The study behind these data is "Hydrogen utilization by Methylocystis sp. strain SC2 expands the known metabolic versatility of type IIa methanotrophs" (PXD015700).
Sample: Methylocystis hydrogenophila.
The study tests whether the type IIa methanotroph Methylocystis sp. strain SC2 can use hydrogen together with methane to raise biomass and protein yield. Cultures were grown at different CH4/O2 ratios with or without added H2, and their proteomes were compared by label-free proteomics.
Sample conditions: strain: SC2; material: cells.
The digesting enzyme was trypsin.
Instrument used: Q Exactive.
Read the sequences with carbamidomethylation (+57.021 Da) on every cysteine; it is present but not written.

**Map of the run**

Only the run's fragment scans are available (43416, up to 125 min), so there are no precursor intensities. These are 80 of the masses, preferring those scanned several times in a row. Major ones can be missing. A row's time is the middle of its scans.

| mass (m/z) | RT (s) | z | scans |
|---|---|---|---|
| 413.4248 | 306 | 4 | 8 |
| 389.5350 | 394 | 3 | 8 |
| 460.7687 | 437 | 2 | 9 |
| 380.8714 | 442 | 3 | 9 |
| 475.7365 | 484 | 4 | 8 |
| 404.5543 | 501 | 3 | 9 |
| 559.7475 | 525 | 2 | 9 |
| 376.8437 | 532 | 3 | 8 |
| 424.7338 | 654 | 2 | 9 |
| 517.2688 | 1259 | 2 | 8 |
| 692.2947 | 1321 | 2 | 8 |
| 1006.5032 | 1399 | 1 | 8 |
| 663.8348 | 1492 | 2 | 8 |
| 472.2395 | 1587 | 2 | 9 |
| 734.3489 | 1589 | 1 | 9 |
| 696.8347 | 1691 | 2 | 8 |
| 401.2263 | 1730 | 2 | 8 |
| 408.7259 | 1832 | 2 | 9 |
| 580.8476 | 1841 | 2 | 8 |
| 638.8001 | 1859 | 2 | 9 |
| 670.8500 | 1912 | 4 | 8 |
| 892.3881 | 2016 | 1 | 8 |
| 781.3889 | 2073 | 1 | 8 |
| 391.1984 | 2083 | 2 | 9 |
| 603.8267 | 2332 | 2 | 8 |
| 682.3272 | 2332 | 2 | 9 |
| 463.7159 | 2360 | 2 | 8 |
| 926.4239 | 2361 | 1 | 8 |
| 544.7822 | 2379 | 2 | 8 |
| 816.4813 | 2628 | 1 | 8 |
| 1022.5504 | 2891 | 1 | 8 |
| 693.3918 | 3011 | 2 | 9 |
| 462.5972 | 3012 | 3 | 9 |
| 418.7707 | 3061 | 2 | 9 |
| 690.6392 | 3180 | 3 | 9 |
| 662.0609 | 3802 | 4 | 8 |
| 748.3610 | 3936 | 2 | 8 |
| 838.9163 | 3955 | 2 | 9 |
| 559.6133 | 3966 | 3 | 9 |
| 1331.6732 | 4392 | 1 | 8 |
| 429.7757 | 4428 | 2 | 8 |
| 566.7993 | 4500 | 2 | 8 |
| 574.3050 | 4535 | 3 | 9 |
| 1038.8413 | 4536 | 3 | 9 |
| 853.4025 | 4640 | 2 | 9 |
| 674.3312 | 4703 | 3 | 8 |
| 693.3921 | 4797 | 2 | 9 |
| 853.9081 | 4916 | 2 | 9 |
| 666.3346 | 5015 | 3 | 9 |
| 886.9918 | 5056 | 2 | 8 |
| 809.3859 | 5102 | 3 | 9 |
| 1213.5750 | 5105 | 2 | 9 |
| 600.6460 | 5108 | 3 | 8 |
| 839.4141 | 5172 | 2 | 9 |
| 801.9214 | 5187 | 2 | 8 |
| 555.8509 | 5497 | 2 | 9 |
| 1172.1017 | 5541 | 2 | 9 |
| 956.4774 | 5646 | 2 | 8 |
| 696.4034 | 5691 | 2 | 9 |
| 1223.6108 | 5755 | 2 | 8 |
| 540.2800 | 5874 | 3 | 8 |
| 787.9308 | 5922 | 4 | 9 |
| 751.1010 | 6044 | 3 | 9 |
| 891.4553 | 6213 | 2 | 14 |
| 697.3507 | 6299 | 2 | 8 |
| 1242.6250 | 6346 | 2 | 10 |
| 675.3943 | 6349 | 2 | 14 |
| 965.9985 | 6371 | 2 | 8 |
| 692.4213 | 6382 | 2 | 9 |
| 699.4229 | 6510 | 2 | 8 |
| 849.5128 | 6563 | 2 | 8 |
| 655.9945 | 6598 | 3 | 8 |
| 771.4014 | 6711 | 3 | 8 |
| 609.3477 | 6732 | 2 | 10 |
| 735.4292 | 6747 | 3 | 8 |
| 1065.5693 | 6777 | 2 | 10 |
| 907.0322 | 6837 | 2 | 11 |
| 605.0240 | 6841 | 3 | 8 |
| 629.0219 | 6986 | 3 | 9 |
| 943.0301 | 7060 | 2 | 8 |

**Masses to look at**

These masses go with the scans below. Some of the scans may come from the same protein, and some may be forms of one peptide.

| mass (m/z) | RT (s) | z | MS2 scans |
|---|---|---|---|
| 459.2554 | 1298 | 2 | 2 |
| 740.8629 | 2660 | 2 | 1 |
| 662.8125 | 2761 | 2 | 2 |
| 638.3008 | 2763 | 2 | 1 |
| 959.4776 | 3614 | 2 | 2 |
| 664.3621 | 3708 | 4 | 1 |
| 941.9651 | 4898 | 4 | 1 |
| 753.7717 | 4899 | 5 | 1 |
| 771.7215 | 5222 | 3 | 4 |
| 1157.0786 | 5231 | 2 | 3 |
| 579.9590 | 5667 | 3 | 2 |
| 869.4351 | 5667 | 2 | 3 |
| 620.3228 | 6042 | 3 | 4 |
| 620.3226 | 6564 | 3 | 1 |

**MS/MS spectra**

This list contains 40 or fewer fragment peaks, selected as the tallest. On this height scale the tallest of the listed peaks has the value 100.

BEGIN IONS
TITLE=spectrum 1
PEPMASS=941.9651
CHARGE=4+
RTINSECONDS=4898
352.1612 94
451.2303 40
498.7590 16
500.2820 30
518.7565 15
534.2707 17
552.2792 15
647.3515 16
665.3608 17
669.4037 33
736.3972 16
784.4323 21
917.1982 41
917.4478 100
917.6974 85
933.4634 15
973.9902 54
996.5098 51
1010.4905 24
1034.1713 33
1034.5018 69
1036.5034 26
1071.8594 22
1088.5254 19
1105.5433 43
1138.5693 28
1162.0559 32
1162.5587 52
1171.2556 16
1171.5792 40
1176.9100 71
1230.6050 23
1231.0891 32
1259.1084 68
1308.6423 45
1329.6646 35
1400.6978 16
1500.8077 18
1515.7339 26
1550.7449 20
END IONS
Sequences that fit: none found

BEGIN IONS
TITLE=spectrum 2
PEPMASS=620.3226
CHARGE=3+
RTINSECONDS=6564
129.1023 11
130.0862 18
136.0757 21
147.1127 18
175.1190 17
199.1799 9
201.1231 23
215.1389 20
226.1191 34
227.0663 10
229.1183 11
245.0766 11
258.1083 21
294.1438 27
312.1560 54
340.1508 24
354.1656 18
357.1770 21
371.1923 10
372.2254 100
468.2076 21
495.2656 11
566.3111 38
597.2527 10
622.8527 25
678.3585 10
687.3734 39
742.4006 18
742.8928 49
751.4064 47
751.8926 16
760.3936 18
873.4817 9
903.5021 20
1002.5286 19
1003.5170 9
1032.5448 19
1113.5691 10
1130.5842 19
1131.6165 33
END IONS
Sequences that fit:
  EDLQEIVEFLRDPQK - 0.99
Matched peaks:
147.1127	y_1 +K
372.2254	y_3 +PQ
903.5021	y_7
1032.5448	y_8 +E
1131.6165	y_9 +V
566.3111	y_9^2
622.8527	y_10^2 +I
687.3734	y_11^2 +E
751.4064	y_12^2 +Q
245.0766	b_2 +ED
129.1023	y_1-H2O
130.0862	y_1-NH3
742.4006	y_12-H2O^2
742.8928	y_12-NH3^2
227.0663	b_2-H2O
340.1508	b_3-H2O
468.2076	b_4-H2O
597.2527	b_5-H2O
201.1231	internal DL-CO
226.1191	internal PQ
229.1183	internal DL
258.1083	internal QE
357.1770	internal DLQ
371.1923	internal LQE

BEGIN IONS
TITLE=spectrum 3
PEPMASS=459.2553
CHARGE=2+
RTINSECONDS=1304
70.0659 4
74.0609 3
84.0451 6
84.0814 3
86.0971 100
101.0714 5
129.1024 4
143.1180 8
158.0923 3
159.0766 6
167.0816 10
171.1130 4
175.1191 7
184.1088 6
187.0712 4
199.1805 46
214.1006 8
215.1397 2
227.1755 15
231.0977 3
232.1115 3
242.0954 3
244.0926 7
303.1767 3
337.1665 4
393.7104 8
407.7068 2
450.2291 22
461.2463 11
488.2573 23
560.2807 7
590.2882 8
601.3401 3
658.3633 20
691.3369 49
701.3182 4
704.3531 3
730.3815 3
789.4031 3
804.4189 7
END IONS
Sequences that fit:
  LLTETQGR - 0.99
Matched peaks:
175.1191	y_1 +R
461.2463	y_4 +TQG
590.2882	y_5 +E
691.3369	y_6 +T
804.4189	y_7 +L
227.1755	b_2 +LL
158.0923	y_1-NH3
337.1665	y_6-H2O^2
393.7104	y_7-H2O^2
199.1805	a_2
215.1397	internal LT
231.0977	internal TE
74.0609	imm T
84.0451	imm E-H2O
86.0971	imm L/I
101.0714	imm Q
Looks chimeric with: QMGLGQQR (2+), giving y_2 303.1767, y_4 488.2573, y_5 601.3401, y_6 658.3633, y_7 789.4031

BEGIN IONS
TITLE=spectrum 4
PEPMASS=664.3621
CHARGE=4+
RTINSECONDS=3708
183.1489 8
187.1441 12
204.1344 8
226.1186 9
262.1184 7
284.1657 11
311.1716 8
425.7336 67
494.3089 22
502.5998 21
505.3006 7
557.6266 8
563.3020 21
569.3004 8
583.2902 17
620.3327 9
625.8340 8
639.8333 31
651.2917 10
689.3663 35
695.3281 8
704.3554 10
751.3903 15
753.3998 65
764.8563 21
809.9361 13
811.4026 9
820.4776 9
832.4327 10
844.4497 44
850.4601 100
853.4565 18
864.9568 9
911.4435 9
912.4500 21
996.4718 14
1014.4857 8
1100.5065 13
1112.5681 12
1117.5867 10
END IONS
Sequences that fit:
  KLTAYHEGGHALVQLSVPGAMPIHK - 0.90
Matched peaks:
494.3089	y_4
753.3998	y_7 +GAM
850.4601	y_8 +P
425.7336	y_8^2
583.2902	b_11^2
639.8333	b_12^2 +L
689.3663	b_13^2 +V
502.5998	b_14^3 +Q
809.9361	b_15^2 +L
853.4565	b_16^2 +S
569.3004	b_16^3
1112.5681	y_21-NH3^2
844.4497	b_16-H2O^2
226.1186	internal PGA

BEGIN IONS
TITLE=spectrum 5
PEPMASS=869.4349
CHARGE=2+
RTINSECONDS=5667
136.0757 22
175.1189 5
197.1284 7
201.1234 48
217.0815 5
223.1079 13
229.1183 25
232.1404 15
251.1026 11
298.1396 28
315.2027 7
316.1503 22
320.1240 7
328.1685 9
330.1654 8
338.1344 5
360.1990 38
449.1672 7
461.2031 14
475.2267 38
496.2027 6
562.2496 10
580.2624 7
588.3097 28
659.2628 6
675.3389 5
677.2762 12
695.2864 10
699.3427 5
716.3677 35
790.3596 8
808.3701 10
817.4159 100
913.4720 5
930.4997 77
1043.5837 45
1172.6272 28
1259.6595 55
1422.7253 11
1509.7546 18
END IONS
Sequences that fit:
  DISYSELLTQIDQGR - 0.99
Matched peaks:
175.1189	y_1 +R
232.1404	y_2 +G
360.1990	y_3 +Q
475.2267	y_4 +D
588.3097	y_5 +I
716.3677	y_6 +Q
817.4159	y_7 +T
930.4997	y_8 +L
1043.5837	y_9 +L
1172.6272	y_10 +E
1259.6595	y_11 +S
1422.7253	y_12 +Y
1509.7546	y_13 +S
229.1183	b_2 +DI
316.1503	b_3 +S
695.2864	b_6 +YSE
808.3701	b_7 +L
699.3427	y_6-NH3
913.4720	y_8-NH3
298.1396	b_3-H2O
461.2031	b_4-H2O
677.2762	b_6-H2O
790.3596	b_7-H2O
201.1234	a_2
217.0815	internal SE
223.1079	internal SY-CO
251.1026	internal SY
320.1240	internal SYS-H2O
330.1654	internal SEL
338.1344	internal SYS
136.0757	imm Y

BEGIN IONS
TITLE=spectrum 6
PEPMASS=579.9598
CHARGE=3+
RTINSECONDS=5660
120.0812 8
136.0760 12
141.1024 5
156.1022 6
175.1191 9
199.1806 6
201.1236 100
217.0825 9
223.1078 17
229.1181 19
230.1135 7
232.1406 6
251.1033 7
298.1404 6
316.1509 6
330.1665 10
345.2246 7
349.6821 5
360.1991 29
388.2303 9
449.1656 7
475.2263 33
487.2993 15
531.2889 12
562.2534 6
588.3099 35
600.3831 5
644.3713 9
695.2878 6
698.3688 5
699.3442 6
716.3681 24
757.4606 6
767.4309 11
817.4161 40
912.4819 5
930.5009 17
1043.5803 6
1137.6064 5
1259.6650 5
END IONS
The same neutral mass as scan 5, in a different charge state and at about the same time. Recurring here: scan 5's y_3, y_4, y_5, y_6, y_7, y_8, y_9 and y_11.
Sequences that fit:
  DISYSELLTQIDQGR - 0.99
Matched peaks:
175.1191	y_1 +R
232.1406	y_2 +G
360.1991	y_3 +Q
475.2263	y_4 +D
588.3099	y_5 +I
716.3681	y_6 +Q
817.4161	y_7 +T
930.5009	y_8 +L
1043.5803	y_9 +L
1259.6650	y_11 +SE
229.1181	b_2 +DI
316.1509	b_3 +S
695.2878	b_6 +YSE
699.3442	y_6-NH3
349.6821	y_6-H2O^2
912.4819	y_8-H2O
298.1404	b_3-H2O
201.1236	a_2
217.0825	internal SE
223.1078	internal SY-CO
230.1135	internal TQ
251.1033	internal SY
330.1665	internal SEL
136.0760	imm Y
Looks chimeric with: GALGTAAGVAGGVLLADGIR (3+), giving y_3 345.2246, y_5 531.2889, y_6 644.3713, y_7 757.4606

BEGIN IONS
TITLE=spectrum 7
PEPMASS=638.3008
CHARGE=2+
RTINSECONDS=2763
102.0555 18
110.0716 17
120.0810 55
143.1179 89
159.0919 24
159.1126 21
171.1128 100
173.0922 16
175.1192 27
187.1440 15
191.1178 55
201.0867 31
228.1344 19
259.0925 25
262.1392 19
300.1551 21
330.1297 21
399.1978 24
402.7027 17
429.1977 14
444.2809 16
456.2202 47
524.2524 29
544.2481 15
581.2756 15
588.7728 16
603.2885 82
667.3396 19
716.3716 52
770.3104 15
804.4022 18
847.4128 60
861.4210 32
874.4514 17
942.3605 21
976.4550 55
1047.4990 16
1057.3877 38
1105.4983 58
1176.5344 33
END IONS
Sequences that fit:
  VAEEMIFGHDK - 0.90
Matched peaks:
262.1392	y_2 +DK
399.1978	y_3 +H
456.2202	y_4 +G
603.2885	y_5 +F
716.3716	y_6 +I
847.4128	y_7 +M
976.4550	y_8 +E
1105.4983	y_9 +E
1176.5344	y_10 +A
588.7728	y_10^2
171.1128	b_2 +VA
300.1551	b_3 +E
429.1977	b_4 +E
544.2481	y_9-H2O^2
143.1179	a_2
173.0922	internal AE-CO
201.0867	internal AE
259.0925	internal EE
330.1297	internal AEE
102.0555	imm E
110.0716	imm H
120.0810	imm F

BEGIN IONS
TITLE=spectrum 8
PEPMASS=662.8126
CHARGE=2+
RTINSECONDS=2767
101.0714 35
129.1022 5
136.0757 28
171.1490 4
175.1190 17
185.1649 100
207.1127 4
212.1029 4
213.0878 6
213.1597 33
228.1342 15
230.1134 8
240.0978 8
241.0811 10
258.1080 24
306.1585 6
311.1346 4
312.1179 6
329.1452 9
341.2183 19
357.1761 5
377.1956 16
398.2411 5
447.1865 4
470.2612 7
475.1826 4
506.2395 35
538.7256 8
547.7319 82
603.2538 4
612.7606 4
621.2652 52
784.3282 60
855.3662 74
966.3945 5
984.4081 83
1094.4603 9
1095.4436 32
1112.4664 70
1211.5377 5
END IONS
Sequences that fit:
  LVQEAYDEAMR - 0.99
Matched peaks:
175.1190	y_1 +R
306.1585	y_2 +M
377.1956	y_3 +A
506.2395	y_4 +E
621.2652	y_5 +D
311.1346	y_5^2
784.3282	y_6 +Y
855.3662	y_7 +A
984.4081	y_8 +E
1112.4664	y_9 +Q
1211.5377	y_10 +V
213.1597	b_2 +LV
341.2183	b_3 +Q
470.2612	b_4 +E
603.2538	y_5-H2O
966.3945	y_8-H2O
1094.4603	y_9-H2O
1095.4436	y_9-NH3
547.7319	y_9-H2O^2
185.1649	a_2
228.1342	internal VQ
230.1134	internal QE-CO
240.0978	internal QE-H2O
258.1080	internal QE
329.1452	internal QEA
357.1761	internal VQE
101.0714	imm Q
136.0757	imm Y

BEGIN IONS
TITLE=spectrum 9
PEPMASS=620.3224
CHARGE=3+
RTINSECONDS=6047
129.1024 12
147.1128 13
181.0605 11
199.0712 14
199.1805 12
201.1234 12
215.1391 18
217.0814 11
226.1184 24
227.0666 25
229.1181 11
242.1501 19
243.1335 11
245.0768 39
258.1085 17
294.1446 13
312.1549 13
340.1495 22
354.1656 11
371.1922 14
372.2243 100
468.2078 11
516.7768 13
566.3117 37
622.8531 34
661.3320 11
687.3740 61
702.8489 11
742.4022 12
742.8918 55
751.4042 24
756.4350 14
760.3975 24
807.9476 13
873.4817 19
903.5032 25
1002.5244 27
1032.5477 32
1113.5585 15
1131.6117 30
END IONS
The same precursor as scan 2, but 9 min earlier. Shared peaks include that scan's y_3, y_7, y_8, y_9, y_9^2, y_10^2, y_11^2 and y_12^2.
Sequences that fit:
  EDLQEIVEFLRDPQK - 0.99
Matched peaks:
147.1128	y_1 +K
372.2243	y_3 +PQ
756.4350	y_6 +LRD
903.5032	y_7 +F
1032.5477	y_8 +E
516.7768	y_8^2
1131.6117	y_9 +V
566.3117	y_9^2
622.8531	y_10^2 +I
687.3740	y_11^2 +E
751.4042	y_12^2 +Q
807.9476	y_13^2 +L
245.0768	b_2 +ED
129.1024	y_1-H2O
742.4022	y_12-H2O^2
742.8918	y_12-NH3^2
227.0666	b_2-H2O
340.1495	b_3-H2O
468.2078	b_4-H2O
217.0814	a_2
201.1234	internal DL-CO
215.1391	internal EI-CO
226.1184	internal PQ
229.1181	internal DL
242.1501	internal LQ
243.1335	internal EI
258.1085	internal QE
371.1922	internal LQE

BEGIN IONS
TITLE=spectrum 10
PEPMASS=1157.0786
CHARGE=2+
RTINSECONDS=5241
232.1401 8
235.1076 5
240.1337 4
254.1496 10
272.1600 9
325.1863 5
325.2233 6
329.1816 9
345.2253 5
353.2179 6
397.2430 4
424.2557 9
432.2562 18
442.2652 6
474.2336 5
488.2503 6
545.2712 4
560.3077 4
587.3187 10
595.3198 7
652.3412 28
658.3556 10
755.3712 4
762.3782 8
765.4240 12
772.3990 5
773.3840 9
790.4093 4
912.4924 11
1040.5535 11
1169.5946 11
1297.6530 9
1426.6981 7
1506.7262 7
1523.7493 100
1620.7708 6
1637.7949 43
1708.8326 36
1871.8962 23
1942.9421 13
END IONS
Sequences that fit:
  LGTVAYANPEQEQFLGYSLGR - 0.99
Matched peaks:
232.1401	y_2 +GR
345.2253	y_3 +L
432.2562	y_4 +S
595.3198	y_5 +Y
652.3412	y_6 +G
765.4240	y_7 +L
912.4924	y_8 +F
1040.5535	y_9 +Q
1169.5946	y_10 +E
1297.6530	y_11 +Q
1426.6981	y_12 +E
1523.7493	y_13 +P
762.3782	y_13^2
1637.7949	y_14 +N
1708.8326	y_15 +A
1871.8962	y_16 +Y
1942.9421	y_17 +A
272.1600	b_3 +LGT
442.2652	b_5 +VA
790.4093	b_8 +YAN
1506.7262	y_13-NH3
1620.7708	y_14-NH3
254.1496	b_3-H2O
353.2179	b_4-H2O
424.2557	b_5-H2O
587.3187	b_6-H2O
658.3556	b_7-H2O
772.3990	b_8-H2O
773.3840	b_8-NH3
235.1076	internal AY
329.1816	internal GTVA

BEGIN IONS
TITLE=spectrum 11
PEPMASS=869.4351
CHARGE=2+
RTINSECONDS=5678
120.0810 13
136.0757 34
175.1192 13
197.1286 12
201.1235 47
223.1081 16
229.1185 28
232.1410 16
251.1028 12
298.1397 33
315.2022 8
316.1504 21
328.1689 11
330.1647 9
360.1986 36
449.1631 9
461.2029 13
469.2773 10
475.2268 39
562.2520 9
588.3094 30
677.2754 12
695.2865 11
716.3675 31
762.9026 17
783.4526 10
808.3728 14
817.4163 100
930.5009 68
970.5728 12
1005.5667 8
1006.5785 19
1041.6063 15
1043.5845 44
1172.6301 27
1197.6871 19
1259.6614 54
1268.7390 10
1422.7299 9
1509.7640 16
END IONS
The same precursor as scan 5 and at about the same time. Shared peaks include scan 5's y_6, y_7, y_8, y_9, y_10, y_11, y_12 and y_13.
Sequences that fit:
  DISYSELLTQIDQGR - 0.99
Matched peaks:
175.1192	y_1 +R
232.1410	y_2 +G
360.1986	y_3 +Q
475.2268	y_4 +D
588.3094	y_5 +I
716.3675	y_6 +Q
817.4163	y_7 +T
930.5009	y_8 +L
1043.5845	y_9 +L
1172.6301	y_10 +E
1259.6614	y_11 +S
1422.7299	y_12 +Y
1509.7640	y_13 +S
229.1185	b_2 +DI
316.1504	b_3 +S
695.2865	b_6 +YSE
808.3728	b_7 +L
298.1397	b_3-H2O
461.2029	b_4-H2O
677.2754	b_6-H2O
201.1235	a_2
223.1081	internal SY-CO
251.1028	internal SY
330.1647	internal SEL
136.0757	imm Y

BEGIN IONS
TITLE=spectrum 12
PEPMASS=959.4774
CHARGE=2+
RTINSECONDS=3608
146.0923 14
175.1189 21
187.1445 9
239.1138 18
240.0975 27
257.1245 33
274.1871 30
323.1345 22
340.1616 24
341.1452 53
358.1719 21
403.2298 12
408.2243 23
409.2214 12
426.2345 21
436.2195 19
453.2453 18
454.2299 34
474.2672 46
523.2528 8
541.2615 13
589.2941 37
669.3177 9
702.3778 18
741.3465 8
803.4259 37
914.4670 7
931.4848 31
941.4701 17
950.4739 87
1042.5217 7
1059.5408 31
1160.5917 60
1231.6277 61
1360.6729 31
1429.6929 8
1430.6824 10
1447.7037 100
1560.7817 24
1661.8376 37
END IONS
Sequences that fit:
  QQTISEATQQTIDAEVR - 0.99
Matched peaks:
175.1189	y_1 +R
274.1871	y_2 +V
403.2298	y_3 +E
474.2672	y_4 +A
589.2941	y_5 +D
702.3778	y_6 +I
803.4259	y_7 +T
931.4848	y_8 +Q
1059.5408	y_9 +Q
1160.5917	y_10 +T
1231.6277	y_11 +A
1360.6729	y_12 +E
1447.7037	y_13 +S
1560.7817	y_14 +I
1661.8376	y_15 +T
257.1245	b_2 +QQ
358.1719	b_3 +T
1042.5217	y_9-NH3
1429.6929	y_13-H2O
1430.6824	y_13-NH3
239.1138	b_2-H2O
240.0975	b_2-NH3
340.1616	b_3-H2O
341.1452	b_3-NH3
453.2453	b_4-H2O
454.2299	b_4-NH3
541.2615	b_5-NH3
669.3177	b_6-H2O
741.3465	b_7-NH3
950.4739	precursor-H2O^2

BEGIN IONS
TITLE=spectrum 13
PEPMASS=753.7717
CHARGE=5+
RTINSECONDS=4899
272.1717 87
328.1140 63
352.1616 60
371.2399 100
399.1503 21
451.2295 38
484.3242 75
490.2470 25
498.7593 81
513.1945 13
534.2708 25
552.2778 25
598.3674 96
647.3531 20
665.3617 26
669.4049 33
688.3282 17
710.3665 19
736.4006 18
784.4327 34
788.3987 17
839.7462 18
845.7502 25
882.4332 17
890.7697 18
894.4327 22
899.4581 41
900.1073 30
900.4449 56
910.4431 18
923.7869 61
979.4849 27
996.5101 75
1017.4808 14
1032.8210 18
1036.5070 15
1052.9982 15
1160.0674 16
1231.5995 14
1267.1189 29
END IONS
Sequences that fit: no peptide assigned

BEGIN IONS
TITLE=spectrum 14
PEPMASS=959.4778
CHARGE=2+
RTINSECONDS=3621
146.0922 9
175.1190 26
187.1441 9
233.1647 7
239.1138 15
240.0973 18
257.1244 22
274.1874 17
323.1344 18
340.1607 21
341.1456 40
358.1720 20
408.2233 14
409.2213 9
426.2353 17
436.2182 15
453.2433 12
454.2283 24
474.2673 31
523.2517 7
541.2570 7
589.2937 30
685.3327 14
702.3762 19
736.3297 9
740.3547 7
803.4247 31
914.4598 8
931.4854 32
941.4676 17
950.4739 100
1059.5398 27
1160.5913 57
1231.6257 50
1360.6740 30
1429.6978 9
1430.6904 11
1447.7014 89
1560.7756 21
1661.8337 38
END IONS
Same precursor as scan 12 and at about the same time. The peaks in common include that scan's y_8, y_9, y_10, y_11, y_12, y_13, y_14 and y_15.
Sequences that fit:
  QQTISEATQQTIDAEVR - 0.99
Matched peaks:
175.1190	y_1 +R
274.1874	y_2 +V
474.2673	y_4 +AE
589.2937	y_5 +D
702.3762	y_6 +I
803.4247	y_7 +T
931.4854	y_8 +Q
1059.5398	y_9 +Q
1160.5913	y_10 +T
1231.6257	y_11 +A
1360.6740	y_12 +E
1447.7014	y_13 +S
1560.7756	y_14 +I
1661.8337	y_15 +T
257.1244	b_2 +QQ
358.1720	b_3 +T
914.4598	y_8-NH3
1429.6978	y_13-H2O
239.1138	b_2-H2O
240.0973	b_2-NH3
340.1607	b_3-H2O
341.1456	b_3-NH3
453.2433	b_4-H2O
454.2283	b_4-NH3
541.2570	b_5-NH3
740.3547	b_7-H2O
950.4739	precursor-H2O^2
1430.6904	y_13-H2O isotope

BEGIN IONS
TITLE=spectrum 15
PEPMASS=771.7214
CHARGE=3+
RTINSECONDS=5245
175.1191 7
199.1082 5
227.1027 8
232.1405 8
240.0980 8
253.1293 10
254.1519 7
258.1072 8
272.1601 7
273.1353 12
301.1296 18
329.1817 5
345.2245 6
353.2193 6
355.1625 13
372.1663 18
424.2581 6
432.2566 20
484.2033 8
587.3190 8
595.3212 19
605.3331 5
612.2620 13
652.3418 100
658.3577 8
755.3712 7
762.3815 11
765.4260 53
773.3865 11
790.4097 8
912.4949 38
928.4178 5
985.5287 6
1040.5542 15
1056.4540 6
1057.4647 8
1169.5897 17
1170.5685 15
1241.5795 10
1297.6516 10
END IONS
Same neutral mass as scan 10, in a different charge state and at about the same time. Shared peaks include that scan's y_5, y_6, y_7, y_8, y_9, y_10, y_11 and y_13^2.
Sequences that fit:
  LGTVAYANPEQEQFLGYSLGR - 0.99
Matched peaks:
175.1191	y_1 +R
232.1405	y_2 +G
345.2245	y_3 +L
432.2566	y_4 +S
595.3212	y_5 +Y
652.3418	y_6 +G
765.4260	y_7 +L
912.4949	y_8 +F
1040.5542	y_9 +Q
1169.5897	y_10 +E
1297.6516	y_11 +Q
762.3815	y_13^2 +PE
272.1601	b_3 +LGT
605.3331	b_6 +VAY
790.4097	b_8 +AN
254.1519	b_3-H2O
353.2193	b_4-H2O
424.2581	b_5-H2O
587.3190	b_6-H2O
658.3577	b_7-H2O
773.3865	b_8-NH3
199.1082	internal PE-CO
227.1027	internal PE
240.0980	internal EQ-H2O
258.1072	internal EQ
329.1817	internal GTVA
355.1625	internal PEQ
484.2033	internal PEQE
612.2620	internal PEQEQ

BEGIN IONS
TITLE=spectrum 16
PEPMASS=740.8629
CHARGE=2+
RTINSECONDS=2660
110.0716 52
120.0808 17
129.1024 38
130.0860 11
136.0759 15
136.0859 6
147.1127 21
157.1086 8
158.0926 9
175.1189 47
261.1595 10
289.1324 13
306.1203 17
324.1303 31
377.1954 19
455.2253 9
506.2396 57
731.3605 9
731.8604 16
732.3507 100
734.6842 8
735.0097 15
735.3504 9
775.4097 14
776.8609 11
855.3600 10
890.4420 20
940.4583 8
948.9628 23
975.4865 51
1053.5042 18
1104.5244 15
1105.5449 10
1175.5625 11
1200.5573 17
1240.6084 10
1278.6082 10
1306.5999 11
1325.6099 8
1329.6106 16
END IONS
Compared with scan 8, this peptide measures about 156.10 Da heavier. The peaks in common include that scan's y_1, y_3, y_4 and y_7.
Sequences that fit:
  RLVQEAYDEAMR - 0.90
Matched peaks:
175.1189	y_1 +R
377.1954	y_3 +AM
506.2396	y_4 +E
855.3600	y_7 +AYD
975.4865	b_8
1104.5244	b_9 +E
1175.5625	b_10 +A
1306.5999	b_11 +M
157.1086	y_1-H2O
158.0926	y_1-NH3
289.1324	y_2-NH3
1278.6082	a_11
731.8604	precursor-H2O^2
732.3507	precursor-NH3^2
136.0759	imm Y

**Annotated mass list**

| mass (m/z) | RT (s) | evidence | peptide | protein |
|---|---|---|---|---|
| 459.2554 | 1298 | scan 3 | LLTETQGR | ftsH |
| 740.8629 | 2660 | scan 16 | RLVQEAYDEAMR | a variant or close relative of ftsH |
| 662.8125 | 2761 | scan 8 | LVQEAYDEAMR | a variant or close relative of ftsH |
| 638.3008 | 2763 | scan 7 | VAEEMIFGHDK | a variant or close relative of ftsH |
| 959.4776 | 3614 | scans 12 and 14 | QQTISEATQQTIDAEVR | a variant or close relative of ftsH |
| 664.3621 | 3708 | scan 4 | KLTAYHEGGHALVQLSVPGAMPIHK | a variant or close relative of ftsH |
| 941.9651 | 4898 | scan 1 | unknown | - |
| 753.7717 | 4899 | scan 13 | unknown | - |
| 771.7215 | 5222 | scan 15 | LGTVAYANPEQEQFLGYSLGR | a variant or close relative of ftsH |
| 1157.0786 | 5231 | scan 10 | LGTVAYANPEQEQFLGYSLGR | a variant or close relative of ftsH |
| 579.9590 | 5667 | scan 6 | DISYSELLTQIDQGR | ftsH |
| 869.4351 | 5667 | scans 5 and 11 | DISYSELLTQIDQGR | ftsH |
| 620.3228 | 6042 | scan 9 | EDLQEIVEFLRDPQK | ftsH |
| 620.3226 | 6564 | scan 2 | EDLQEIVEFLRDPQK | ftsH |

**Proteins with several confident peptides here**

- Scans 2, 3, 4, 5, 6, 7, 8, 9, 10, 11, 12, 14, 15 and 16: 9 peptides of ATP-dependent zinc metalloprotease FtsH (ftsH, A0A3G8M756, Methylocystis rosea) or of its close relatives.